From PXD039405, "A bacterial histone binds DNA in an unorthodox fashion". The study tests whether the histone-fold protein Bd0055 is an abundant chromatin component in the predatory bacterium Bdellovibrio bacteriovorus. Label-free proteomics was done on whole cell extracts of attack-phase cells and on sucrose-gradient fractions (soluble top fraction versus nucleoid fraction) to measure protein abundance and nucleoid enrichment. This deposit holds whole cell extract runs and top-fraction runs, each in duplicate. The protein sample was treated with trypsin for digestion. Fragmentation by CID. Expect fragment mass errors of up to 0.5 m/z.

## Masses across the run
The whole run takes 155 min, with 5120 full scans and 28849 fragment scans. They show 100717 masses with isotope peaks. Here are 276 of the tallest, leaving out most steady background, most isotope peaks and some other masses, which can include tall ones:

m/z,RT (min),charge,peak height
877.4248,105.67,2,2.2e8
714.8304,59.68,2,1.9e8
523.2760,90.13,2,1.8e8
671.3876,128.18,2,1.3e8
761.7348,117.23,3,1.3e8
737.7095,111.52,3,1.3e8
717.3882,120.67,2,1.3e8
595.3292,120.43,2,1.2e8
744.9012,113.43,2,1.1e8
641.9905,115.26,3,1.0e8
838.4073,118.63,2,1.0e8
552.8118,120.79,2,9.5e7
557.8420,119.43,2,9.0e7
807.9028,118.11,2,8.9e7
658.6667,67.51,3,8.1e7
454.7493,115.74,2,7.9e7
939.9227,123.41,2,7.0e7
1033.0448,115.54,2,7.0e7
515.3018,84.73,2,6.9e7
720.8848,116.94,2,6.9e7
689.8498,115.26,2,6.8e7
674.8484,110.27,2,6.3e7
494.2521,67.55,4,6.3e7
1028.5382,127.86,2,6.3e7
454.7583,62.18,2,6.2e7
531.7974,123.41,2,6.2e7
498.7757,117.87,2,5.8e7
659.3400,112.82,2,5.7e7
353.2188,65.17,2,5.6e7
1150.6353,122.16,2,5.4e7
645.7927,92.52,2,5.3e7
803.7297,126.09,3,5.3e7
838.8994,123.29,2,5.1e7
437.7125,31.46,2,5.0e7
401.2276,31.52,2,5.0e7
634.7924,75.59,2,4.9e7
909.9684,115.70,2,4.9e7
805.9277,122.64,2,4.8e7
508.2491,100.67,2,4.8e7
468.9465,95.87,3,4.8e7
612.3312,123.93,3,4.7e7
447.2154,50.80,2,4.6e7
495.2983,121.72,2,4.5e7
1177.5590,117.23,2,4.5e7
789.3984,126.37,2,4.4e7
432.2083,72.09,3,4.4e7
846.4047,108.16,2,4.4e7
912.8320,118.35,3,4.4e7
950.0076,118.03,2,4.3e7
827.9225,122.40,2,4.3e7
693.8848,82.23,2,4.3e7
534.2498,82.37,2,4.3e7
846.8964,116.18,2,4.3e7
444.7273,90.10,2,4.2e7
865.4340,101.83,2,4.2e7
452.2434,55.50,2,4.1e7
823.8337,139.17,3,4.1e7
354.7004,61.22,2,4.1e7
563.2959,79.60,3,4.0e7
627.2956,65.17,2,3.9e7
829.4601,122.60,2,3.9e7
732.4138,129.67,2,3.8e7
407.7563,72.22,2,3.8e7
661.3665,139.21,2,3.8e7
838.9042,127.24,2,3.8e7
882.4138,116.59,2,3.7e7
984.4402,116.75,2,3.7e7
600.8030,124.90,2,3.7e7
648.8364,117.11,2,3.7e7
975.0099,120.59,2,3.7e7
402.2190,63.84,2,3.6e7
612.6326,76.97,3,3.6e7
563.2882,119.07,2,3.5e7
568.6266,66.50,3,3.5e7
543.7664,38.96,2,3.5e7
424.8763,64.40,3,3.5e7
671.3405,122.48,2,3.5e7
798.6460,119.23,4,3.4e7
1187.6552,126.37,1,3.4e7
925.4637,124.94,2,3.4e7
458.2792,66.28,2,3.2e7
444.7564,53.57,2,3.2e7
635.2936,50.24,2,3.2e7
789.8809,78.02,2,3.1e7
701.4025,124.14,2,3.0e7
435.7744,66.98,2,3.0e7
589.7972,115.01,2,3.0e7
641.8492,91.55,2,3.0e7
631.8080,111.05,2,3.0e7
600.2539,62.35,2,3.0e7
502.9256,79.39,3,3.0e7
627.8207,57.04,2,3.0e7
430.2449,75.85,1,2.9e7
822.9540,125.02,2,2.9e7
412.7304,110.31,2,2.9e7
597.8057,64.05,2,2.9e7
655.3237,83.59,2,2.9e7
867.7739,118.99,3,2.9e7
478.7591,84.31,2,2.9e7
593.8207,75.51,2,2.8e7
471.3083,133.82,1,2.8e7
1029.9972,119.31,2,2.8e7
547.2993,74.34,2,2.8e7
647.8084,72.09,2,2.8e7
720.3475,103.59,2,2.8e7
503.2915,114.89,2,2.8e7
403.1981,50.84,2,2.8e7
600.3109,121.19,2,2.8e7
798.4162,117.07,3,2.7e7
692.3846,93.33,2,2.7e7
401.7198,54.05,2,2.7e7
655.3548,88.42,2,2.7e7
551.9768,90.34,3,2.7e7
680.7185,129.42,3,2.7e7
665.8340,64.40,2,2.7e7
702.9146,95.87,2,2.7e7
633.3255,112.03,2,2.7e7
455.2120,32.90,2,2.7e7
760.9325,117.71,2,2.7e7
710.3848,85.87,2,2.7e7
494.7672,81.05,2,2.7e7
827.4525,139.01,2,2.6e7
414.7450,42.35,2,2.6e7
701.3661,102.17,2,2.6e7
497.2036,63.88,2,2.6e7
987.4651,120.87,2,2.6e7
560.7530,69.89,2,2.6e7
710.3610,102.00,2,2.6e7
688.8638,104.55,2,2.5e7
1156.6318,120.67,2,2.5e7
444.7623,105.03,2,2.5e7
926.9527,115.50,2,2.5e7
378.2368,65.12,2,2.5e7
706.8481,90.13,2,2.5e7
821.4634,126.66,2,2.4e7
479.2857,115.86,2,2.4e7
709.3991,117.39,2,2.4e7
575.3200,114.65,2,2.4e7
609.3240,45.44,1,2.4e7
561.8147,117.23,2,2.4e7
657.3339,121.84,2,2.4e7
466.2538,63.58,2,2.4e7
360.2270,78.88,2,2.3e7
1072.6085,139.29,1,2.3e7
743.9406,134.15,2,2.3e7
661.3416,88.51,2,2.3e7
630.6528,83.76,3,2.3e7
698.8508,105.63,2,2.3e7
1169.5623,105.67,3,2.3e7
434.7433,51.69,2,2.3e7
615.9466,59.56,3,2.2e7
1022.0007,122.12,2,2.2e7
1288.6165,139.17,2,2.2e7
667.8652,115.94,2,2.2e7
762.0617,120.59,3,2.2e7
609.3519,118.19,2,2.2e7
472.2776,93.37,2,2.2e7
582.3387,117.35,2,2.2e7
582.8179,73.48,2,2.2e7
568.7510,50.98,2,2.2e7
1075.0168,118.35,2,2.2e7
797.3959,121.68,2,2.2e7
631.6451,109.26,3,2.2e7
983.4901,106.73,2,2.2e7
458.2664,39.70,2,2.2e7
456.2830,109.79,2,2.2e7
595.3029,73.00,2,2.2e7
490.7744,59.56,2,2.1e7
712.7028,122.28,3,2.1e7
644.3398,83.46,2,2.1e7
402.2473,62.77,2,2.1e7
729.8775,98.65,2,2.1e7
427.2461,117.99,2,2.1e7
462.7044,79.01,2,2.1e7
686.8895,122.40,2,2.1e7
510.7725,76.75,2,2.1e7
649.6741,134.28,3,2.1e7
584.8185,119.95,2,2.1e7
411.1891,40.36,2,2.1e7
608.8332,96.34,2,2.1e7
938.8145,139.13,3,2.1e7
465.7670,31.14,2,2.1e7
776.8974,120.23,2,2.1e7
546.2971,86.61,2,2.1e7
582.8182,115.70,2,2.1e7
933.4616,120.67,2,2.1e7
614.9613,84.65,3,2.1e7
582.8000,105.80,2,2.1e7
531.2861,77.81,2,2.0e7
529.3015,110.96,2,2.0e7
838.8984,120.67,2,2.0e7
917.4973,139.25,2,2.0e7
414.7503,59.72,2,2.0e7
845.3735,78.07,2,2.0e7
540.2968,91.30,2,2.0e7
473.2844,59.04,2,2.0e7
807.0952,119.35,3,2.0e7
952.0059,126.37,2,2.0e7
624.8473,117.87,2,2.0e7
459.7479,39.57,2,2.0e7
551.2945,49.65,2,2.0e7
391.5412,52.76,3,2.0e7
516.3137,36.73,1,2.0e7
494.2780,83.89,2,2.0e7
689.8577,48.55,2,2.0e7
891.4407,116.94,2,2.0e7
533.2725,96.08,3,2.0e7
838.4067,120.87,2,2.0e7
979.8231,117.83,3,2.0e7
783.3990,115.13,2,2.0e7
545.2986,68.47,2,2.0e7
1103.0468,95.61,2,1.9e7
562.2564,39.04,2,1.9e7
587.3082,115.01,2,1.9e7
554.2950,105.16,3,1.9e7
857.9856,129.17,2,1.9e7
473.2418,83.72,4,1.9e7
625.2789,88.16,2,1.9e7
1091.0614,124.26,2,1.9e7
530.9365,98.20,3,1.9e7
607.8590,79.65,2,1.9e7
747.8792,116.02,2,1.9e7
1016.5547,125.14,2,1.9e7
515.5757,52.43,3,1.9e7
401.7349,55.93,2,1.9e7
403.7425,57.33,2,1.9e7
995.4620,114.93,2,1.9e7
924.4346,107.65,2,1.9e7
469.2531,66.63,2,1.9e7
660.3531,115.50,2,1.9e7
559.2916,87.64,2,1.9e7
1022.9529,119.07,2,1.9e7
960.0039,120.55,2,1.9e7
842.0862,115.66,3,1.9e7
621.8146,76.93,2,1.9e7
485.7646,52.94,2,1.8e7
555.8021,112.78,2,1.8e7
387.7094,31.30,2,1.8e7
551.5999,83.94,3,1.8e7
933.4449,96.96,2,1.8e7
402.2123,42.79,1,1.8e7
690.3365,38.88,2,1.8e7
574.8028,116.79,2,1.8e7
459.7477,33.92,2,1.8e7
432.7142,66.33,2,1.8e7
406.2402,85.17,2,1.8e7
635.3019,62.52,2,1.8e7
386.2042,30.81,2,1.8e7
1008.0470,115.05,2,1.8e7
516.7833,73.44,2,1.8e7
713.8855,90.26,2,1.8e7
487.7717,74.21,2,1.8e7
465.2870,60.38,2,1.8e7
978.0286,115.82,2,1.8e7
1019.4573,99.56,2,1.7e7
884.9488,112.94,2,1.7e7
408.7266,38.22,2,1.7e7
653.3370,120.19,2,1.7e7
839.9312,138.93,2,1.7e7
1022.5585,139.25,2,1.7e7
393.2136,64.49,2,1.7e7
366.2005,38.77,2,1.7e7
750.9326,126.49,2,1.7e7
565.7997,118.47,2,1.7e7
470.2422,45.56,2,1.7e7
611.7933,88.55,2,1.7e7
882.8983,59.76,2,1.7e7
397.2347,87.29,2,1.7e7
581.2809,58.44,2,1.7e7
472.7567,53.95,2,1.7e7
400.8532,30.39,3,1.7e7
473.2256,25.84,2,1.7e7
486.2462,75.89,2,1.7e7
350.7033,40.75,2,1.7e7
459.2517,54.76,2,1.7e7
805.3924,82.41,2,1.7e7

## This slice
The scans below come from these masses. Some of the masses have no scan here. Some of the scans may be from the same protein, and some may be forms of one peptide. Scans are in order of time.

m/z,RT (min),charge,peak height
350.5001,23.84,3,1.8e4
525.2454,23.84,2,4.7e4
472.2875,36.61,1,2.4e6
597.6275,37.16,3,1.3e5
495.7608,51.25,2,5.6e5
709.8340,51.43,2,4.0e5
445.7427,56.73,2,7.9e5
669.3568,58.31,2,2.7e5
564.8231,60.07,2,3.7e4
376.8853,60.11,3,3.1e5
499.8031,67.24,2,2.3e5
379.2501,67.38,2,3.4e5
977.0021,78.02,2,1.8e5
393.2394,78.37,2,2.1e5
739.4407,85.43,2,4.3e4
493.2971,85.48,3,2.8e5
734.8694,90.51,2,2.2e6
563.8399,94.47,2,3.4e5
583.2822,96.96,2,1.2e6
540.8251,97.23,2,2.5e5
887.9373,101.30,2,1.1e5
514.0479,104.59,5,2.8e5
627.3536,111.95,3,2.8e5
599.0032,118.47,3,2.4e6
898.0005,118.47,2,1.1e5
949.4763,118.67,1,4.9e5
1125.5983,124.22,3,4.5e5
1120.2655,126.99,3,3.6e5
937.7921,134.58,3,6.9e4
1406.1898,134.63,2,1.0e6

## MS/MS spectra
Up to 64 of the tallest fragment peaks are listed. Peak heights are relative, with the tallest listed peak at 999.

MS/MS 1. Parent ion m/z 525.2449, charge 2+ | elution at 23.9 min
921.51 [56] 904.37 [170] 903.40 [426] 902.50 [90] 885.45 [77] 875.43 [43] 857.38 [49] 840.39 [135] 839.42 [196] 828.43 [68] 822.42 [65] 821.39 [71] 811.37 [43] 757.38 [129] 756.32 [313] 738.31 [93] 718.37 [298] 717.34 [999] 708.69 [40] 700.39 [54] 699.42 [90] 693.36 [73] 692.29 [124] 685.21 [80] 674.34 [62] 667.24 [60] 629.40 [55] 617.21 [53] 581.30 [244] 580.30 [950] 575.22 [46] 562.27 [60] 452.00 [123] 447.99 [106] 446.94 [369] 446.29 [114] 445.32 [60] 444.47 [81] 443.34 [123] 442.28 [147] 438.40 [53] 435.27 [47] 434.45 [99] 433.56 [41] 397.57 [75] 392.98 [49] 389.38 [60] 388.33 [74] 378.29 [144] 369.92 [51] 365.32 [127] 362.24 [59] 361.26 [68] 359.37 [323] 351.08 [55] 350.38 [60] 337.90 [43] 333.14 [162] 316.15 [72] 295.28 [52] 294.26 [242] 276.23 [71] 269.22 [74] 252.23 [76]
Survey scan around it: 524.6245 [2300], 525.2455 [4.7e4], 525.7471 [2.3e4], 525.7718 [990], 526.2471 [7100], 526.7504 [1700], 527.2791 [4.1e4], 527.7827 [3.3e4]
Peaks accounted for:
276.23	y2-H2O
294.26	y2
316.15	b3-NH3
333.14	b3
359.37	y7(2+)
365.32	y3
442.28	a4
562.27	y6-H2O
580.30	y6
581.30	y6+i
667.24	b7-H2O
685.21	b7
699.42	y7-H2O
717.34	y7
718.37	y7+i
738.31	b8-H2O
756.32	b8
757.38	b8+i
828.43	y8-NH3
875.43	a9
902.50	y9
903.40	b9
904.37	b9+i
Peptide: M(ox)GQHGGTAFK, probability 0.99
From: Putative fibronectin type III domain protein (Bd2866, Q6MJB5)

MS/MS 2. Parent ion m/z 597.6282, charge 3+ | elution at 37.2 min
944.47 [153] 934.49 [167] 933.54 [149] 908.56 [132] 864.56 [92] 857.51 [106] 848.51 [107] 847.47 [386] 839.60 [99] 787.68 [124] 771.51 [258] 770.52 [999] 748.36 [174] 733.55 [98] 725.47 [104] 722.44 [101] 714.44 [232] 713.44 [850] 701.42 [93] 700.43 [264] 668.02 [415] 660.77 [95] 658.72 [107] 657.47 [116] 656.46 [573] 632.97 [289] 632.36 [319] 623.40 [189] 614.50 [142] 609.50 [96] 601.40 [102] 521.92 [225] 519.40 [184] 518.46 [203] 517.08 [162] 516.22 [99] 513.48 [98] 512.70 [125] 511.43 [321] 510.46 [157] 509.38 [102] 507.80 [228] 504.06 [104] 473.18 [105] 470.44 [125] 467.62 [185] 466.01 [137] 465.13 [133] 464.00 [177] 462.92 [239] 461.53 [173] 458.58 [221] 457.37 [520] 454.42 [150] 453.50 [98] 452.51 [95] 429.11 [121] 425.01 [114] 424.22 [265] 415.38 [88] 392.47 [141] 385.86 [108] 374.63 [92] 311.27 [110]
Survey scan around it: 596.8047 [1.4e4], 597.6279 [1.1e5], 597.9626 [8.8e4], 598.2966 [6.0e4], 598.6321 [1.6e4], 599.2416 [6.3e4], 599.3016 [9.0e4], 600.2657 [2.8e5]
Peaks accounted for:
385.86	y10(2+)
424.22	b7(2+)
457.37	y5
511.43	b9(2+)
601.40	b5
632.36	b13(2+)
656.46	y8
657.47	y8+i
668.02	b14(2+)
700.43	b6
701.42	b6+i
713.44	y9
714.44	y9+i
770.52	y10
771.51	y10+i
847.47	b7
848.51	b7+i
857.51	y11
934.49	b8
944.47	y12
Peptide: VTREDVM(ox)SSGGGAAPAAAK, probability 0.99
From: Dihydrolipoamide acetyltransferase component of pyruvate dehydrogenase complex (pdhC, Q6MPR6)

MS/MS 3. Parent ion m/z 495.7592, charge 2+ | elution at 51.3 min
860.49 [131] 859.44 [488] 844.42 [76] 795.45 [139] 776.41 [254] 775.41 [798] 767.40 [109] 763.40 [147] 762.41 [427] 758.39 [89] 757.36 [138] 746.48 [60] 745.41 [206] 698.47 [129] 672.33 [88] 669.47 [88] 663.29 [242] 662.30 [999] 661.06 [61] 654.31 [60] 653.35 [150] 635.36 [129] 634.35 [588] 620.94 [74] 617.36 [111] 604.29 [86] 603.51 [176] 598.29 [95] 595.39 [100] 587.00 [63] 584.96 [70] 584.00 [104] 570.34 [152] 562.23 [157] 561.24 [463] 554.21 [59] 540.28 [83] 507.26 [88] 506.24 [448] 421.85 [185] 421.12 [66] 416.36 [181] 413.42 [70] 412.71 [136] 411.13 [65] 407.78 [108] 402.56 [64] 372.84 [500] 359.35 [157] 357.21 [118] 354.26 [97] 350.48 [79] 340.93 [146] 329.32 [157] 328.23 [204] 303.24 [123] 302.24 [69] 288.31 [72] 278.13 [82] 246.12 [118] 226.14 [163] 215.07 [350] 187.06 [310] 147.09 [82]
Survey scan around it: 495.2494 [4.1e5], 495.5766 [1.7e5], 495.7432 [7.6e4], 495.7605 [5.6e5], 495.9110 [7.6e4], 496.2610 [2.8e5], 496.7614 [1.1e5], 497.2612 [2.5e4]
Peaks accounted for:
147.09	y1
246.12	y2
357.21	b3
506.24	y4
507.26	y4+i
570.34	a5
598.29	b5
617.36	y5-NH3
634.35	y5
635.36	y5+i
745.41	b6 or y6-NH3
762.41	y6
763.40	y6+i
844.42	b7
859.44	y7
860.49	y7+i
Peptide: MPQQIM(ox)VK, probability 0.99
From: Transcriptional regulator (LysR family) (lysR, Q6MNZ2)

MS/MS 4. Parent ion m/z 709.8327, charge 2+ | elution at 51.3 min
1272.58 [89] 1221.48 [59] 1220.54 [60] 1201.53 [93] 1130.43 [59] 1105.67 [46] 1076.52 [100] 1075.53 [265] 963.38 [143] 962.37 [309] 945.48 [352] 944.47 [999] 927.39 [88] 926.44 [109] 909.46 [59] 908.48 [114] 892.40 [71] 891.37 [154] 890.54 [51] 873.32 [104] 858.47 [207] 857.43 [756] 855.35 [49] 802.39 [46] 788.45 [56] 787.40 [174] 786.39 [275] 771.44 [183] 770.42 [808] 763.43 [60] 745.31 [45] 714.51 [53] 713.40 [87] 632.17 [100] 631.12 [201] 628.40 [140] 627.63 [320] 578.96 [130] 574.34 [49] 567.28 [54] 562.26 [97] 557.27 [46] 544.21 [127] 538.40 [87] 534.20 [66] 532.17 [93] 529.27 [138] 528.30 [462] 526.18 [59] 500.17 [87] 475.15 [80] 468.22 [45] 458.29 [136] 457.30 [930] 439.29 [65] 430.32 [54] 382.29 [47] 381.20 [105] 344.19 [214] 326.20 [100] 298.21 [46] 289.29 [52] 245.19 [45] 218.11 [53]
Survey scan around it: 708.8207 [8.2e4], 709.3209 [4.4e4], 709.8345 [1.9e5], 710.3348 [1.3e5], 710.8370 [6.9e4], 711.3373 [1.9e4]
Relative to scan 2, the neutral mass is about 372.21 Da lighter. The peaks in common include scan 2's y5, y9, y10, y11 and y12. Shifted by that mass: that scan's b7 to 475.15 (b4 here), b8 to 562.26 (b5 here).
Peaks accounted for:
218.11	y2
245.19	b2
289.29	y3
326.20	b3-H2O
344.19	b3
439.29	y5-H2O
457.30	y5
458.29	y5+i
475.15	b4
528.30	y6
529.27	y6+i
534.20	a5
538.40	y13(2+)
544.21	b5-H2O
562.26	b5
578.96	y14-H2O(2+)
631.12	b6-H2O
632.17	b6-H2O+i
713.40	y9
714.51	y9+i
745.31	b8-H2O
763.43	b8
770.42	y10
771.44	y10+i
802.39	b9-H2O
857.43	y11
858.47	y11+i
873.32	b10-H2O
891.37	b10
892.40	b10+i
926.44	y12-H2O
944.47	y12
945.48	y12+i
962.37	b11
963.38	b11+i
1075.53	y13
1076.52	y13+i
1130.43	b13
1201.53	b14
1272.58	b15
Peptide: EDVMSSGGGAAPAAAK, probability 0.99
From: Dihydrolipoamide acetyltransferase component of pyruvate dehydrogenase complex (pdhC, Q6MPR6)

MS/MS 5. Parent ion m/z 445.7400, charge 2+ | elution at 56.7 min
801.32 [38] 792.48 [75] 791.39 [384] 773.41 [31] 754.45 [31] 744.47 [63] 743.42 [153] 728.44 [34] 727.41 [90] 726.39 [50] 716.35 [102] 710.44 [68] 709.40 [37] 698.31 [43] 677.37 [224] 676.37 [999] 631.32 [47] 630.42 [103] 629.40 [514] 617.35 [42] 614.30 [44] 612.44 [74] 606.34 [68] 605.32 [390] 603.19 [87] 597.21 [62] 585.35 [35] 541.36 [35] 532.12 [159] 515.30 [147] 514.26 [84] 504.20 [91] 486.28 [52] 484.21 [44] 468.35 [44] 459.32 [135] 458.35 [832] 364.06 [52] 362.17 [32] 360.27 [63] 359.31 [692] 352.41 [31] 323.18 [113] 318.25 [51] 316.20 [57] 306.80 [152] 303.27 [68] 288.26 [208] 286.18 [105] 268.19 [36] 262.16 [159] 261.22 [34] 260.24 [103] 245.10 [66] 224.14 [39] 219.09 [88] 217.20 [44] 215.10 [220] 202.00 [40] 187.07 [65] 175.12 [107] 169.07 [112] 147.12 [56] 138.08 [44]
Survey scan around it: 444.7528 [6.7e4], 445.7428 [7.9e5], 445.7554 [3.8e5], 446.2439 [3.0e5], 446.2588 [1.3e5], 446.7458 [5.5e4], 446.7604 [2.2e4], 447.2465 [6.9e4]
Peaks accounted for:
175.12	y1
187.07	a2
215.10	b2
268.19	b3-H2O
286.18	b3
288.26	y2
359.31	y3
360.27	y3+i
458.35	y4
459.32	y4+i
504.20	a5
514.26	b5-H2O
532.12	b5
585.35	b6-H2O
603.19	b6
605.32	y5
606.34	y5+i
676.37	y6
677.37	y6+i
698.31	b7-H2O
716.35	b7
773.41	y7-H2O
791.39	y7
792.48	y7+i
Peptide: VDAM(ox)VALR, probability 0.99
From: Dihydrolipoamide acetyltransferase component of pyruvate dehydrogenase complex (pdhC, Q6MPR6)

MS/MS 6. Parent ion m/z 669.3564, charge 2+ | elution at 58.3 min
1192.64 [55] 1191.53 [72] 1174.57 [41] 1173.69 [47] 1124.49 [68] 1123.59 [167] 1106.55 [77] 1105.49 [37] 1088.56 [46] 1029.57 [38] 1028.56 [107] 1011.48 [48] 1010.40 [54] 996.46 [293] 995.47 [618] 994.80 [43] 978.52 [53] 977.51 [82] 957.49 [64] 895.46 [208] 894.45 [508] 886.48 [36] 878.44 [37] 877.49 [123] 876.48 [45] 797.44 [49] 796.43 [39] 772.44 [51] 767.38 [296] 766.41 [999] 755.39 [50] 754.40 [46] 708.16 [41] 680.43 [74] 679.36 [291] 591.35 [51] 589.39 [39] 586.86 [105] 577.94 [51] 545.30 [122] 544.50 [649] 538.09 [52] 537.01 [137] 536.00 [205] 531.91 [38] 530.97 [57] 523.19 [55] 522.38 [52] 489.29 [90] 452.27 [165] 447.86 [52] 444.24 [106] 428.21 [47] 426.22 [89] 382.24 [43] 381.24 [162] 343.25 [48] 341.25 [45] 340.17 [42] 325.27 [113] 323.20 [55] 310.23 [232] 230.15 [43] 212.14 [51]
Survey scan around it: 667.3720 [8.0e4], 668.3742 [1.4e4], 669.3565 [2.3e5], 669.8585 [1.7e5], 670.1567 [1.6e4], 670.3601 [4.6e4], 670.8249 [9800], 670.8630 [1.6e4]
Peaks accounted for:
310.23	y2
325.27	b3-H2O
340.17	y6(2+)
343.25	b3
381.24	y3
382.24	y3+i
426.22	b4-H2O
444.24	b4
447.86	y8(2+)
452.27	y4
489.29	y9-H2O(2+)
679.36	y6
680.43	y6+i
754.40	b7-H2O
755.39	b7-NH3
766.41	y7
767.38	y7+i
772.44	b7
876.48	y8-H2O
877.49	y8-NH3
878.44	y8-NH3+i
886.48	b8
894.45	y8
895.46	y8+i
957.49	b9
977.51	y9-H2O
995.47	y9
996.46	y9+i
1028.56	b10
1029.57	b10+i
1105.49	y10-H2O
1106.55	y10-NH3
1123.59	y10
1124.49	y10+i
1173.69	b11-H2O
1191.53	b11
1192.64	b11+i
Peptide: LTQTQSLNAAYK, probability 0.99
From: Putative fibronectin type III domain protein (Bd2866, Q6MJB5)

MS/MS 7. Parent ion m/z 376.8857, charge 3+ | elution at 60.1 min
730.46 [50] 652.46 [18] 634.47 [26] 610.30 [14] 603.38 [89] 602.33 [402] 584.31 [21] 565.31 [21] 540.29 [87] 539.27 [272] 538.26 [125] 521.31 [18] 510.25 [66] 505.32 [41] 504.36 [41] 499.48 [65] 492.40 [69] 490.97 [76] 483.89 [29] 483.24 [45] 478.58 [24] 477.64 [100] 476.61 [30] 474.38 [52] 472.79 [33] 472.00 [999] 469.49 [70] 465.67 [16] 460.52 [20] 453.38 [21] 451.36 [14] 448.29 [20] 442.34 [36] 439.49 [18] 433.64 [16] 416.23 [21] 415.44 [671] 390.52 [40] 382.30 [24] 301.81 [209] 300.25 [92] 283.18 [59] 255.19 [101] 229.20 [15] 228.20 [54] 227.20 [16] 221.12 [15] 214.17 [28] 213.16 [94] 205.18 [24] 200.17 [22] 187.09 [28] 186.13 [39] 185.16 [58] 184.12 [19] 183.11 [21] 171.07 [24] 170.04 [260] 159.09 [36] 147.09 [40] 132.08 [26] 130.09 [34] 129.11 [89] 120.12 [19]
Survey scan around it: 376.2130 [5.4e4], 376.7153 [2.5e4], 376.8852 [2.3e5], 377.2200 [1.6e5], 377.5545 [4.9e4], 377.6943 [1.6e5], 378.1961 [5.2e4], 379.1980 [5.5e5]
Peaks accounted for:
129.11	y1-H2O
147.09	y1
300.25	b2
301.81	y6(2+)
415.44	y8(2+)
442.34	b8(2+)
472.00	y9(2+)
505.32	y5
602.33	y6
603.38	y6+i
730.46	y7
Peptide: WLVKPGDSVK, probability 0.99
From: Dihydrolipoamide acetyltransferase component of pyruvate dehydrogenase complex (pdhC, Q6MPR6)

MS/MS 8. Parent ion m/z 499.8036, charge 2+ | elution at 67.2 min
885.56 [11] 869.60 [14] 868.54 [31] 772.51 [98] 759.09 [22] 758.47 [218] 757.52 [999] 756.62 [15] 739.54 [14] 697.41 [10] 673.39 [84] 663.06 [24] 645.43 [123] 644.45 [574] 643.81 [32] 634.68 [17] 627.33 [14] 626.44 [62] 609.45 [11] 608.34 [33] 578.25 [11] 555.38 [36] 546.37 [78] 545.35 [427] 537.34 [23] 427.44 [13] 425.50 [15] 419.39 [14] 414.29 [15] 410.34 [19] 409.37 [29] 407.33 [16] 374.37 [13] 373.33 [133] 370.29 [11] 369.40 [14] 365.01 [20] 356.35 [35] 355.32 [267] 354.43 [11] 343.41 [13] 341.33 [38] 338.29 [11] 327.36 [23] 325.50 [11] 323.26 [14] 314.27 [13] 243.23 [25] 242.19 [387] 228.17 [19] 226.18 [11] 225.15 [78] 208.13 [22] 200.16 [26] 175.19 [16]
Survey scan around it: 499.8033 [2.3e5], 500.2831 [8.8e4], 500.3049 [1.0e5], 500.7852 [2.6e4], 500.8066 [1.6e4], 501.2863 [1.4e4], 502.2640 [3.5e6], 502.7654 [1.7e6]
Peaks accounted for:
225.15	b2-NH3
242.19	b2
327.36	a3
355.32	b3
356.35	b3+i
373.33	y3
374.37	y3+i
537.34	b5-H2O
545.35	y5
546.37	y5+i
555.38	b5
608.34	b6-H2O
644.45	y6
645.43	y6+i
757.52	y7
758.47	y7+i
868.54	y8-NH3
869.60	y8-NH3+i
Peptide: IQIVTAPTR, probability 0.99
From: Putative fibronectin type III domain protein (Bd2866, Q6MJB5)

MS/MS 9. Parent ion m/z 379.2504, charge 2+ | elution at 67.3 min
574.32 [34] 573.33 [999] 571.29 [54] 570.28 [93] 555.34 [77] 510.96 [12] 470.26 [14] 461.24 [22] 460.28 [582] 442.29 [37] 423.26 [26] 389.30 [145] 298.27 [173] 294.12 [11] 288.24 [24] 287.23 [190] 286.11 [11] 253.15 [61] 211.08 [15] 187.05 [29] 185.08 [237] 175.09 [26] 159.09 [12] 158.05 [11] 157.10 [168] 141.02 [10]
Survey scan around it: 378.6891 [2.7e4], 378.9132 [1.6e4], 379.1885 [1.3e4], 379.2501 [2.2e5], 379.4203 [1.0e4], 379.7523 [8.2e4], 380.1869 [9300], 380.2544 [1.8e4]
Peaks accounted for:
157.10	a2 or y1-H2O
175.09	y1
185.08	b2
287.23	y5(2+)
298.27	b3
389.30	y3
460.28	y4
461.24	y4+i
470.26	b5
573.33	y5
574.32	y5+i
Peptide: ALIATIR, probability 0.99
From: Dihydrolipoamide acetyltransferase component of pyruvate dehydrogenase complex (pdhC, Q6MPR6)

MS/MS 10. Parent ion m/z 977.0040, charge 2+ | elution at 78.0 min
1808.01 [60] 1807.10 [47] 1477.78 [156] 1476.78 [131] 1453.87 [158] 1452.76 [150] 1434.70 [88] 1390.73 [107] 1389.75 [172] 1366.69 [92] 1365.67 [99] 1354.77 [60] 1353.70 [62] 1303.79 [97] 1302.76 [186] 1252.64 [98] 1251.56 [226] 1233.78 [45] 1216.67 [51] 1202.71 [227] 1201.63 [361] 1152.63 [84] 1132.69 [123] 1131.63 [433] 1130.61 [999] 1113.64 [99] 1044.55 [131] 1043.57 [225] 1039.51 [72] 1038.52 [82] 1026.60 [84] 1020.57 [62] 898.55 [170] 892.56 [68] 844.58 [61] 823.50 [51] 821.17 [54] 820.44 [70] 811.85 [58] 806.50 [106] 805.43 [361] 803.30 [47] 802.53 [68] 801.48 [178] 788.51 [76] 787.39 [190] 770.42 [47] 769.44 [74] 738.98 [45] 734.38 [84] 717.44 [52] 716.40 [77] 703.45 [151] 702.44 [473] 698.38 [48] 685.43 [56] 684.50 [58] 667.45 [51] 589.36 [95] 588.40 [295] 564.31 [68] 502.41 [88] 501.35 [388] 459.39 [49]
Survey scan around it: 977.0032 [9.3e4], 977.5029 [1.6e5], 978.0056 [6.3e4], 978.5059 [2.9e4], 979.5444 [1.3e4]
Peaks accounted for:
459.39	b4-H2O
501.35	y5
502.41	y5+i
564.31	b5
588.40	y6
589.36	y6+i
684.50	y7-H2O
702.44	y7
703.45	y7+i
734.38	b7-H2O
738.98	y15(2+)
801.48	y8
802.53	y8+i
805.43	b8-H2O
806.50	b8-H2O+i
820.44	y16(2+)
823.50	b8
892.56	b9-H2O
898.55	y9-NH3
1020.57	b10-H2O
1026.60	y10-NH3
1038.52	b10
1043.57	y10
1044.55	y10+i
1113.64	y11-NH3
1130.61	y11
1131.63	y11+i
1152.63	b11
1201.63	y12
1202.71	y12+i
1233.78	b12-H2O
1251.56	b12
1252.64	b12+i
1302.76	y13
1303.79	y13+i
1365.67	b13
1366.69	b13+i
1389.75	y14
1390.73	y14+i
1434.70	b14-H2O
1452.76	b14
1453.87	b14+i
1476.78	y15
1807.10	b18
1808.01	b18+i
Peptide: VLTYSSTASQNVNSPSGLK, probability 0.99
From: Putative fibronectin type III domain protein (Bd2866, Q6MJB5)

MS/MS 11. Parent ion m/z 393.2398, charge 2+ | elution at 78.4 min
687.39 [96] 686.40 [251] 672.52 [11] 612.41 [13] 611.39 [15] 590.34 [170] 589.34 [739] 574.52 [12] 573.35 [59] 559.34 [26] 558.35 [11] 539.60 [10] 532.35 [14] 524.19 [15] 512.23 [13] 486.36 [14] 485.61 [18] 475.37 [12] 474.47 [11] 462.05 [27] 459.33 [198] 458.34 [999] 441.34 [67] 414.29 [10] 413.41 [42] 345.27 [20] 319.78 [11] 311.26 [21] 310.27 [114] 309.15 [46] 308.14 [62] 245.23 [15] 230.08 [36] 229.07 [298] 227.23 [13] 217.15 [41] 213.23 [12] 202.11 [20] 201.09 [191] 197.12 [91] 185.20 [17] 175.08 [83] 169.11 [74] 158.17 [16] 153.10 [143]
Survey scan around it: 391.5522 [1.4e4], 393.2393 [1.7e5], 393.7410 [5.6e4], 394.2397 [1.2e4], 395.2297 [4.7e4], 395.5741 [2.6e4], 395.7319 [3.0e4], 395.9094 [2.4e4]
Peaks accounted for:
169.11	a2
175.08	y1
197.12	b2
310.27	b3-H2O
345.27	y3
458.34	y4
459.33	y4+i
589.34	y5
590.34	y5+i
686.40	y6
687.39	y6+i
Peptide: VPMIGIR, probability 0.98
From: Dihydrolipoamide acetyltransferase component of pyruvate dehydrogenase complex (pdhC, Q6MPR6)

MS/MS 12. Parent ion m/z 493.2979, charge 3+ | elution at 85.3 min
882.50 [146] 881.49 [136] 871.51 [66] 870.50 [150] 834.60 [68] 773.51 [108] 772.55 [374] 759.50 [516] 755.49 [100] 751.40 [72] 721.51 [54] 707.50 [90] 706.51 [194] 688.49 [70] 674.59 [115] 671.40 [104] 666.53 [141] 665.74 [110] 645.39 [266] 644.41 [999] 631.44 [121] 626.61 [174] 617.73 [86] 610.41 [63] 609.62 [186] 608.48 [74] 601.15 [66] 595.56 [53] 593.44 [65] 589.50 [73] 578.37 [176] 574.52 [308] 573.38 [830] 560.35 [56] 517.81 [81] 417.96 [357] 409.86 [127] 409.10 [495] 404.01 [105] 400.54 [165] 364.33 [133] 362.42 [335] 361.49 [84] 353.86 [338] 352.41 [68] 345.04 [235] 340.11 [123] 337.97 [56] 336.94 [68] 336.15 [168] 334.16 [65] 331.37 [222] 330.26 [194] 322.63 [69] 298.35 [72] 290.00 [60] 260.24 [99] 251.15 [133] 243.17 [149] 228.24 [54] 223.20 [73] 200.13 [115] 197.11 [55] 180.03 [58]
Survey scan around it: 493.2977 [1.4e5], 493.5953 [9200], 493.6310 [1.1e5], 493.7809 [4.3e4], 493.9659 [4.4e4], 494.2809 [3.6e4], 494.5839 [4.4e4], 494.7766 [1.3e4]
Peaks accounted for:
243.17	y2-NH3
260.24	y2
290.00	b5(2+)
331.37	y3
353.86	b6(2+)
364.33	b3
409.10	b7-H2O(2+)
417.96	b7(2+)
517.81	b9(2+)
560.35	b5-H2O
573.38	y5
578.37	b5
626.61	y11(2+)
644.41	y6
645.39	y6+i
666.53	b12(2+)
688.49	b6-H2O
706.51	b6
707.50	b6+i
772.55	y7
773.51	y7+i
834.60	b7
Peptide: IIHLTQQAEIAIK, probability 0.99
From: Transcriptional regulator (LysR family) (lysR, Q6MNZ2)

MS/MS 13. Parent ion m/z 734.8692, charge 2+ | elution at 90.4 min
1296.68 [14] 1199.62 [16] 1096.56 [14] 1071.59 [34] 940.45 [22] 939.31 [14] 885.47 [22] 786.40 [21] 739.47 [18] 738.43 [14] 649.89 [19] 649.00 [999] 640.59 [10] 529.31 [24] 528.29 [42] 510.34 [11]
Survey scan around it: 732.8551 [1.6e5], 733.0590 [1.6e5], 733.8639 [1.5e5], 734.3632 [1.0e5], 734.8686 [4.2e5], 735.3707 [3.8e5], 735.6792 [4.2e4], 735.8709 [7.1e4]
Peaks accounted for:
510.34	y4
649.00	y11(2+)
786.40	y6
885.47	y7
Peptide: ATPQGEVLYEYAK, probability 0.99
From: Transcriptional regulator (LysR family) (lysR, Q6MNZ2)

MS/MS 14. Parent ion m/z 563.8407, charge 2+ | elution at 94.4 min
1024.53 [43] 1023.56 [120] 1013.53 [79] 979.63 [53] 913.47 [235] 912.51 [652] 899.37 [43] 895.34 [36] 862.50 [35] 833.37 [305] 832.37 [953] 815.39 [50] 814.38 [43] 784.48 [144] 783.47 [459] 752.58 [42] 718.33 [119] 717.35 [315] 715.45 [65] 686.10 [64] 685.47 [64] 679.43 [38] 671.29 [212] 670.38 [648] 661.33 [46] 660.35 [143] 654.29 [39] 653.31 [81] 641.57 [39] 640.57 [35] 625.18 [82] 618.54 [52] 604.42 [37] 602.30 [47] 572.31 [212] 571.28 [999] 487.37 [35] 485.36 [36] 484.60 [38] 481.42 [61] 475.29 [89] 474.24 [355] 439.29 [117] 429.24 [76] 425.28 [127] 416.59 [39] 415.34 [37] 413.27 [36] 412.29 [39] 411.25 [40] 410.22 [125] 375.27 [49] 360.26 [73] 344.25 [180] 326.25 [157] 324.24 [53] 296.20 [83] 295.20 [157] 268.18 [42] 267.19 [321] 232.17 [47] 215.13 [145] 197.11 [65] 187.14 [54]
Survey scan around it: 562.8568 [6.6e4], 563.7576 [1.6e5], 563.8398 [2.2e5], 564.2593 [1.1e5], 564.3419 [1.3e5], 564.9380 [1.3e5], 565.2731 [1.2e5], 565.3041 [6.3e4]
Peaks accounted for:
187.14	a2
197.11	b2-H2O
215.13	b2
326.25	b3-H2O
344.25	b3
375.27	y3
429.24	a4
439.29	b4-H2O
474.24	y4
475.29	y4+i
571.28	y5
572.31	y5+i
653.31	b6
654.29	b6+i
670.38	y6
671.29	y6+i
783.47	y7
784.48	y7+i
912.51	y8
913.47	y8+i
1013.53	y9
Peptide: LTELVPVVEK, probability 0.99
From: Phosphatidylglycerol--prolipoprotein diacylglyceryl transferase (lgt, P60967)

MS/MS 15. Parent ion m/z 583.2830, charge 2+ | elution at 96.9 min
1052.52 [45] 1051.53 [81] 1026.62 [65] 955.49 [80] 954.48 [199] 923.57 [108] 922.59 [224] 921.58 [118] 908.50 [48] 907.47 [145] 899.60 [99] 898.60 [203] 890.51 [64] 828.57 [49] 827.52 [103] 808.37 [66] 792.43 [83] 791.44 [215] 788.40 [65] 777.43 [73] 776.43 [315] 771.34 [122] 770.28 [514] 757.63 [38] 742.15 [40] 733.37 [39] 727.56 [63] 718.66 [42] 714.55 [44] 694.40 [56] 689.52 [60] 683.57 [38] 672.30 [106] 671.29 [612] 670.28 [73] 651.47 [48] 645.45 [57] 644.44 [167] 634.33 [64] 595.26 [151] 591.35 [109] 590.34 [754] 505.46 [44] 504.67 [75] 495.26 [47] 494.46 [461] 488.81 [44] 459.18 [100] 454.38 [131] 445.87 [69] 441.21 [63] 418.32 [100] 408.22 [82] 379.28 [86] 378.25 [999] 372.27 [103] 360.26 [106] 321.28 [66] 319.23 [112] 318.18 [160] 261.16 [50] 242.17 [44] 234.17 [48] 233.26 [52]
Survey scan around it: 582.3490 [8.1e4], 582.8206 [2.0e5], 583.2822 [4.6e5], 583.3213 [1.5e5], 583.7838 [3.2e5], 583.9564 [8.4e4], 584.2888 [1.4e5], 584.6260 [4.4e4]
Peaks accounted for:
321.28	y3
360.26	y4-H2O
372.27	b3-H2O
378.25	y4
379.28	y4+i
454.38	y8(2+)
459.18	y5-H2O
590.34	y6
591.35	y6+i
671.29	b5-H2O
672.30	b5-H2O+i
770.28	b6-H2O
771.34	b6-H2O+i
776.43	y7
777.43	y7+i
788.40	b6
827.52	b7-H2O
828.57	b7-H2O+i
890.51	y8-NH3
907.47	y8
908.50	y8+i
Peptide: EEMWLVGSSK, probability 0.99
From: Transcriptional regulator (LysR family) (lysR, Q6MNZ2)

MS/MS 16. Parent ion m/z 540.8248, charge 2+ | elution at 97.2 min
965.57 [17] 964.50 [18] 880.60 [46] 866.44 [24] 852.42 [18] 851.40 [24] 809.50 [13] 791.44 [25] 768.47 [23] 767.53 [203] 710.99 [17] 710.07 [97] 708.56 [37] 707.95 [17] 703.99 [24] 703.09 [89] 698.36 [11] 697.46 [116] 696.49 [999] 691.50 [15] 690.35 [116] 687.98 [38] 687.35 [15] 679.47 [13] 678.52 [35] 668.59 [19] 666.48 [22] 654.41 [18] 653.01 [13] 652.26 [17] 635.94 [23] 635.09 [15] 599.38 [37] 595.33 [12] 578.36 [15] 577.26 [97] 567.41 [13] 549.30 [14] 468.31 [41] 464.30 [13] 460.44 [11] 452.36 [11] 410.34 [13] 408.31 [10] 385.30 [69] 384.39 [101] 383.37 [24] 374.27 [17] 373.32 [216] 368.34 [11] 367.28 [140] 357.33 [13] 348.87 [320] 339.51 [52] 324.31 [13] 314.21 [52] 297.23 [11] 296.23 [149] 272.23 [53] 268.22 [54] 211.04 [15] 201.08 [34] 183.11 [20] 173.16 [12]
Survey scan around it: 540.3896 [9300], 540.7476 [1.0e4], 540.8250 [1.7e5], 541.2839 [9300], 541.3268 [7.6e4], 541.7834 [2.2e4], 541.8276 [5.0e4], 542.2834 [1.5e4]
Peaks accounted for:
183.11	b2-H2O
201.08	b2
272.23	y2
296.23	b3-H2O
314.21	b3
348.87	y6(2+)
367.28	b4-H2O
368.34	b4-H2O+i
373.32	y3
374.27	y3+i
384.39	y7(2+)
385.30	b4
468.31	y4-H2O
577.26	b6-H2O
578.36	b6-H2O+i
599.38	y5
678.52	y6-H2O
690.35	b7-H2O
691.50	b7-H2O+i
696.49	y6
697.46	y6+i
708.56	b7
767.53	y7
768.47	y7+i
791.44	b8-H2O
880.60	y8
Peptide: EAIAPLLTPR, probability 0.99
From: Phosphatidylglycerol--prolipoprotein diacylglyceryl transferase (lgt, P60967)

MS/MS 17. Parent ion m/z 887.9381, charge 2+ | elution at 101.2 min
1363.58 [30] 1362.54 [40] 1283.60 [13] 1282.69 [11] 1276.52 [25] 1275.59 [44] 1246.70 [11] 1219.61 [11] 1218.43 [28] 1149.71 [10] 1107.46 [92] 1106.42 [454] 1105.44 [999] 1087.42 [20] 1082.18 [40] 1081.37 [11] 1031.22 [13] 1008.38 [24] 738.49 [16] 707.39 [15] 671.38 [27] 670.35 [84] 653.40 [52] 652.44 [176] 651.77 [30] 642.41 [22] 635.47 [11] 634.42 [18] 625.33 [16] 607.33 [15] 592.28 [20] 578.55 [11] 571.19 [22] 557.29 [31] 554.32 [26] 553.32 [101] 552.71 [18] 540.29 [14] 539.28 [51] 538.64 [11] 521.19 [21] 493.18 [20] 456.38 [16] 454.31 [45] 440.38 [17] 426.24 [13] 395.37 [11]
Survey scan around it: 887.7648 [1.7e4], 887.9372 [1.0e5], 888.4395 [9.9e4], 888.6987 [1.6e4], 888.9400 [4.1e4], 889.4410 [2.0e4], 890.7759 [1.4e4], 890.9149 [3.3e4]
Peaks accounted for:
493.18	y4
539.28	b6-H2O
540.29	b6-H2O+i
553.32	y10(2+)
557.29	b6
592.28	y5
642.41	a7
652.44	b7-H2O
653.40	b7-H2O+i
670.35	b7
671.38	b7+i
1008.38	y9
1105.44	y10
1106.42	y10+i
1218.43	y11
1219.61	y11+i
1275.59	y12
1276.52	y12+i
1362.54	y13
1363.58	y13+i
Peptide: VVTISGIPGDEDVGTC(cam)R, probability 0.99
From: Putative fibronectin type III domain protein (Bd2866, Q6MJB5)

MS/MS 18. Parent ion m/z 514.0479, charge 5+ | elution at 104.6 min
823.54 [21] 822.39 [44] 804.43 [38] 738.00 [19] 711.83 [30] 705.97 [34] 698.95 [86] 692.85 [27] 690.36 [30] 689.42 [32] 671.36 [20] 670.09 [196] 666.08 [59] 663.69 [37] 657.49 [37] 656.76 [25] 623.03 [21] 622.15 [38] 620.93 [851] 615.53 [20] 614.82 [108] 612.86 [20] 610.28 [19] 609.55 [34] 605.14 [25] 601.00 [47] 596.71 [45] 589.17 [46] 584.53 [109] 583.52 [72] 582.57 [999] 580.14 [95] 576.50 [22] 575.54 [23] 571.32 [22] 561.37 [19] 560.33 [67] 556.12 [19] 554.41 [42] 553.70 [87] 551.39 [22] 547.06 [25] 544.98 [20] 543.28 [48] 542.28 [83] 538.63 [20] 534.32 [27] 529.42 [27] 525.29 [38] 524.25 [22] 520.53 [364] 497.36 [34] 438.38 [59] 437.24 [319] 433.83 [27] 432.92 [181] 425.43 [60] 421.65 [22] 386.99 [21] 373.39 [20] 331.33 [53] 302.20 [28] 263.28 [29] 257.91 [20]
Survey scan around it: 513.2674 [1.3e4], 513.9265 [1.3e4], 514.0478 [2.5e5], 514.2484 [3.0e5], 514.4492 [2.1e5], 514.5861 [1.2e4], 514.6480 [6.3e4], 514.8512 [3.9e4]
Peaks accounted for:
425.43	y3
520.53	y14(3+)
542.28	b6-H2O
560.33	b6
561.37	b6+i
582.57	y15(3+)
614.82	y16-H2O(3+)
620.93	y16(3+)
670.09	y17(3+)
698.95	y18(3+)
822.39	b8
823.54	b8+i
Peptide: LTNSGSFDWDISHLADGSTHHLR, probability 0.99
From: Putative fibronectin type III domain protein (Bd2866, Q6MJB5)

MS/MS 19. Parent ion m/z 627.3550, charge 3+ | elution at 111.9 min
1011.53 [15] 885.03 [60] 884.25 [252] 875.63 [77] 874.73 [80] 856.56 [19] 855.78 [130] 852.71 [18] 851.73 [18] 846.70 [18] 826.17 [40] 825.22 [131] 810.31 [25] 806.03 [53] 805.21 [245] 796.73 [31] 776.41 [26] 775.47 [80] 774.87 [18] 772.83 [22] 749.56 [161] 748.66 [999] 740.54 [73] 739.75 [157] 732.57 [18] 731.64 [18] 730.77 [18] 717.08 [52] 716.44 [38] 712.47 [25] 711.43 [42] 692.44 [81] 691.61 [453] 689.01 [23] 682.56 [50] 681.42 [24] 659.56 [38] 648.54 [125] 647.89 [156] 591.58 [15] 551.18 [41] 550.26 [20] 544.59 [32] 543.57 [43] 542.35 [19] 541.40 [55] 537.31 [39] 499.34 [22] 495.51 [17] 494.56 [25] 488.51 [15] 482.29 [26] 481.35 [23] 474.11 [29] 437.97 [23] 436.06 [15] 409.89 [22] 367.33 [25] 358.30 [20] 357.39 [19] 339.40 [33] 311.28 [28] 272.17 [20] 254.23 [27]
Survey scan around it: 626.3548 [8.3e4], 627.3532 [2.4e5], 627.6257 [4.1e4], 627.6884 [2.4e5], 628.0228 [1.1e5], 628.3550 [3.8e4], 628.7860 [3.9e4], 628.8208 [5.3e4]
Peaks accounted for:
254.23	b3-H2O
367.33	b4-H2O
481.35	b5-H2O
482.29	b5-NH3
499.34	b5
541.40	y5
542.35	y5+i
647.89	y12(2+)
681.42	b7-H2O
691.61	y13(2+)
739.75	y14-H2O(2+) or y14-NH3(2+)
748.66	y14(2+)
805.21	y15(2+)
825.22	b16(2+)
855.78	y16(2+)
884.25	y17(2+)
Peptide: IGTLNSLGLHVM(ox)SPIVGR, probability 0.99
From: Transcriptional regulator (LysR family) (lysR, Q6MNZ2)

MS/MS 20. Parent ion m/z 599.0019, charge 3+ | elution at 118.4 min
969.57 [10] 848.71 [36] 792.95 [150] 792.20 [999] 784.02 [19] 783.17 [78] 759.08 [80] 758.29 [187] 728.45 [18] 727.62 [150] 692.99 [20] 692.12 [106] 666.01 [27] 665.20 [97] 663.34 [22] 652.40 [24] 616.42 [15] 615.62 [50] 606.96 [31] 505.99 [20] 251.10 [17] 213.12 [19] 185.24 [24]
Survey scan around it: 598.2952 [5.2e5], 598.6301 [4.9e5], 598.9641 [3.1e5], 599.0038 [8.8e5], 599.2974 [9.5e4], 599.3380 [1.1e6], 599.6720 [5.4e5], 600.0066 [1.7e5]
Peaks accounted for:
185.24	a2
213.12	b2
606.96	y11(2+)
652.40	y6
663.34	y12(2+)
692.12	y13(2+)
727.62	y14(2+)
783.17	y15-H2O(2+)
792.20	y15(2+)
848.71	y16(2+)
969.57	y9
Peptide: VIEAGLGWGFLPAHSIK, probability 0.99
From: Transcriptional regulator (LysR family) (lysR, Q6MNZ2)

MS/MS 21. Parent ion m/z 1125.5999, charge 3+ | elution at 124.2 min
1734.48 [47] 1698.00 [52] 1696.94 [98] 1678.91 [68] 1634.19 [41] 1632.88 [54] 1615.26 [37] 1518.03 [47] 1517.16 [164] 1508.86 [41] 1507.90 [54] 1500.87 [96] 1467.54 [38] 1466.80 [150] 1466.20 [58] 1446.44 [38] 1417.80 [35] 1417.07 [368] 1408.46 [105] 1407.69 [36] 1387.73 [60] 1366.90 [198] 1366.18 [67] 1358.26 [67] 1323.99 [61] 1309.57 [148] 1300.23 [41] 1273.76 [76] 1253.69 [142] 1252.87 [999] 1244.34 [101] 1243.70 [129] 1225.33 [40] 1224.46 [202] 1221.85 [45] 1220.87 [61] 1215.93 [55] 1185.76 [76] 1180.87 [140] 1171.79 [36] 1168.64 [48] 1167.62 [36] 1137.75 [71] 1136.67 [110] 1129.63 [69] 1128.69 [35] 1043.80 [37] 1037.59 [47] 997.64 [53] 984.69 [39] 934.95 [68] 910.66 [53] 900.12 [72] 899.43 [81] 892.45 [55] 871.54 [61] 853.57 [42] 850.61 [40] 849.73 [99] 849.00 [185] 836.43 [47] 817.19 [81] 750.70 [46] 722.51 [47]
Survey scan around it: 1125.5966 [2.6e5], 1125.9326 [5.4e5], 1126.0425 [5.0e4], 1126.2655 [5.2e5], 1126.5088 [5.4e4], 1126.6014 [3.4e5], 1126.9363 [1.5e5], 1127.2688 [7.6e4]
Peaks accounted for:
722.51	y6-H2O
849.00	y15(2+)
853.57	b9-H2O
871.54	b9
899.43	y16(2+)
997.64	b11-H2O
1128.69	b12
1136.67	y10
1137.75	y10+i
1180.87	y22(2+)
1185.76	b13
1224.46	y23(2+) or b25-H2O(2+)
1243.70	y24-H2O(2+)
1252.87	y24(2+)
1273.76	y11
1309.57	y25(2+) or b27-H2O(2+)
1387.73	y12
1417.07	y27(2+)
1500.87	y13
1517.16	y29(2+)
1678.91	b18
1696.94	y15
1698.00	y15+i
Peptide: GATITVTNIGSIGGTYATPVINHPEVAILGM(ox)YK, probability 0.99
From: Dihydrolipoamide acetyltransferase component of pyruvate dehydrogenase complex (pdhC, Q6MPR6)

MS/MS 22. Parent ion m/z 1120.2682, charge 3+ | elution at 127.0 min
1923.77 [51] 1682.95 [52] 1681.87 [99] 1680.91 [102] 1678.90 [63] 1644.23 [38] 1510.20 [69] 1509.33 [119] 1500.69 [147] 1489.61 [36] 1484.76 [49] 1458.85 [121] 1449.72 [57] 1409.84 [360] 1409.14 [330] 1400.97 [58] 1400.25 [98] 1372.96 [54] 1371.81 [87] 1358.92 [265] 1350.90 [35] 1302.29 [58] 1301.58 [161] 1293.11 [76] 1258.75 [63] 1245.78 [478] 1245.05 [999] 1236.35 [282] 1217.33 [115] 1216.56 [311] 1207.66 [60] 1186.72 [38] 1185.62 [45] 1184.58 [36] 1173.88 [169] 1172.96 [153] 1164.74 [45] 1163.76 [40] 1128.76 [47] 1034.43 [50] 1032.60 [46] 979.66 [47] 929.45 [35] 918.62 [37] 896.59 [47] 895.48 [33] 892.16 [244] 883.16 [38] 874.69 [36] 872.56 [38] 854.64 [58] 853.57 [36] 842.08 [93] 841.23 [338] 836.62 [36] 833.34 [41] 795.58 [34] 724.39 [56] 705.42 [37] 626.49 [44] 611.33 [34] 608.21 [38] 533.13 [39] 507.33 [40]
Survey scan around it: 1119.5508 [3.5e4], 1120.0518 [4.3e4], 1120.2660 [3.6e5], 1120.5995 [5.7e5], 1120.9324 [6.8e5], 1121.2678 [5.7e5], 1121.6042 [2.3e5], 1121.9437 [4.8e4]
Against scan 21, this peptide measures about 16.00 Da lighter. Shared peaks include that scan's b12, b13 and b18. Shifted by that mass, divided by the ion's charge: that scan's y12 to 1371.81, y13 to 1484.76, y15 to 1680.91, y15(2+) to 841.23, y22(2+) to 1172.96.
Peaks accounted for:
611.33	y5
626.49	b7-H2O
724.39	y6
795.58	y7
841.23	y15(2+)
853.57	b9-H2O
1128.76	b12
1163.76	y22-H2O(2+)
1172.96	y22(2+)
1185.62	b13
1186.72	b13+i
1216.56	y23(2+)
1245.05	y24(2+)
1301.58	y25(2+)
1371.81	y12
1372.96	y12+i
1409.14	y27(2+)
1484.76	y13
1678.90	b18
1680.91	y15
1681.87	y15+i
Peptide: GATITVTNIGSIGGTYATPVINHPEVAILGMYK, probability 0.90
From: Dihydrolipoamide acetyltransferase component of pyruvate dehydrogenase complex (pdhC, Q6MPR6)

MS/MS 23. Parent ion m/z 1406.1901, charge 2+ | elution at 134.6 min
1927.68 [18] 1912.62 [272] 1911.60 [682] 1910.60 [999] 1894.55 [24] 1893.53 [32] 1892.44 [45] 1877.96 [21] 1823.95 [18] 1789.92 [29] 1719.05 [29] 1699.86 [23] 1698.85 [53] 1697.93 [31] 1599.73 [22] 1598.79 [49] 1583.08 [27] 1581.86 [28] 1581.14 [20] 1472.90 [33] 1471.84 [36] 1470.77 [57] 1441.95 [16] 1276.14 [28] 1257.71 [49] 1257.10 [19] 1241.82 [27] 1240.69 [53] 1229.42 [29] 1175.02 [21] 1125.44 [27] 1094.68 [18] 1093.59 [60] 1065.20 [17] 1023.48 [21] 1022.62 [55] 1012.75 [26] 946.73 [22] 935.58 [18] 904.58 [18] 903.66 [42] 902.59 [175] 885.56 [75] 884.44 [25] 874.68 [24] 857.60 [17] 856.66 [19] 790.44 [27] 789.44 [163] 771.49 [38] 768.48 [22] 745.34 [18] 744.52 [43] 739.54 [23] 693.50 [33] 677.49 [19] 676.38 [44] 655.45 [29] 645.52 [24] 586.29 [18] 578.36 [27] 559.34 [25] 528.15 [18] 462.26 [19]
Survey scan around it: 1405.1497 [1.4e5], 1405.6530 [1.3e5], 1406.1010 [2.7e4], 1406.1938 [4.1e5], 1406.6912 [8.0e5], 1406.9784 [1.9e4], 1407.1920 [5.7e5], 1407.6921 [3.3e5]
Peaks accounted for:
578.36	y5
693.50	y6
771.49	b7-H2O
789.44	b7 or y7-NH3
874.68	a8
884.44	b8-H2O
885.56	b8-NH3
902.59	b8
903.66	b8+i
935.58	y8
1022.62	y9
1023.48	y9+i
1093.59	y10
1094.68	y10+i
1240.69	y11
1241.82	y11+i
1470.77	y13
1471.84	y13+i
1581.86	y14-NH3
1598.79	y14
1599.73	y14+i
1697.93	y15
1719.05	b15
1789.92	b16
Peptide: GQYDVLILPDVQTEFASELDSSEQK, probability 0.99
From: Transcriptional regulator (LysR family) (lysR, Q6MNZ2)

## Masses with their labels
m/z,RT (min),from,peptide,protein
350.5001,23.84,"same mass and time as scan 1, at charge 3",M(ox)GQHGGTAFK,Putative fibronectin type III domain protein (Q6MJB5)
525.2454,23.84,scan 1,M(ox)GQHGGTAFK,Putative fibronectin type III domain protein (Q6MJB5)
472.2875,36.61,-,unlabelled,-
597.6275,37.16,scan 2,VTREDVM(ox)SSGGGAAPAAAK,pdhC
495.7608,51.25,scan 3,MPQQIM(ox)VK,lysR
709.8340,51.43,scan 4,EDVMSSGGGAAPAAAK,pdhC
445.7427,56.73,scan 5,VDAM(ox)VALR,pdhC
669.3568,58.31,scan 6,LTQTQSLNAAYK,Putative fibronectin type III domain protein (Q6MJB5)
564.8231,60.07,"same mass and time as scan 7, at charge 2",WLVKPGDSVK,pdhC
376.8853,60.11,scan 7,WLVKPGDSVK,pdhC
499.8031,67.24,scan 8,IQIVTAPTR,Putative fibronectin type III domain protein (Q6MJB5)
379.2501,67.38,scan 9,ALIATIR,pdhC
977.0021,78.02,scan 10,VLTYSSTASQNVNSPSGLK,Putative fibronectin type III domain protein (Q6MJB5)
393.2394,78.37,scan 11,VPMIGIR,pdhC
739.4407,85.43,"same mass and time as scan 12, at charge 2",IIHLTQQAEIAIK,lysR
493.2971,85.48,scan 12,IIHLTQQAEIAIK,lysR
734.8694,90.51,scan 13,ATPQGEVLYEYAK,lysR
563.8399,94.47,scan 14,LTELVPVVEK,lgt
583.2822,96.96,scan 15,EEMWLVGSSK,lysR
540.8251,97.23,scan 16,EAIAPLLTPR,lgt
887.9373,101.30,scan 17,VVTISGIPGDEDVGTC(cam)R,Putative fibronectin type III domain protein (Q6MJB5)
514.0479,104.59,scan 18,LTNSGSFDWDISHLADGSTHHLR,Putative fibronectin type III domain protein (Q6MJB5)
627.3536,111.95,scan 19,IGTLNSLGLHVM(ox)SPIVGR,lysR
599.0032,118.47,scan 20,VIEAGLGWGFLPAHSIK,lysR
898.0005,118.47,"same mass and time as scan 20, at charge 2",VIEAGLGWGFLPAHSIK,lysR
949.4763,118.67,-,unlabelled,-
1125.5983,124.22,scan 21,GATITVTNIGSIGGTYATPVINHPEVAILGM(ox)YK,pdhC
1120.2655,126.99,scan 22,GATITVTNIGSIGGTYATPVINHPEVAILGMYK,pdhC
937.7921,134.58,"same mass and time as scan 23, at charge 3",GQYDVLILPDVQTEFASELDSSEQK,lysR
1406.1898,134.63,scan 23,GQYDVLILPDVQTEFASELDSSEQK,lysR

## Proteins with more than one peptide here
- Scans 1, 6, 8, 10, 17 and 18: 6 peptides of Putative fibronectin type III domain protein (Bd2866, Q6MJB5). These scans cover residues 32-43, 83-105, 160-168, 488-504, 847-856 and 1083-1101 of its 1112 residues.
- Scans 2, 4, 5, 7, 9, 11, 21 and 22: 7 peptides of Dihydrolipoamide acetyltransferase component of pyruvate dehydrogenase complex (pdhC, Q6MPR6). These scans cover residues 139-148, 271-289, 315-321, 346-353, 376-382 and 455-487 of its 543 residues.
- Scans 3, 12, 13, 15, 19, 20 and 23: 7 peptides of Transcriptional regulator (LysR family) (lysR, Q6MNZ2). These scans cover residues 13-25, 27-39, 51-68, 95-119, 124-133, 137-144 and 191-207 of its 256 residues.
- Scans 14 and 16: 2 peptides of Phosphatidylglycerol--prolipoprotein diacylglyceryl transferase (lgt, P60967). These scans cover residues 182-191 and 236-245 of its 352 residues.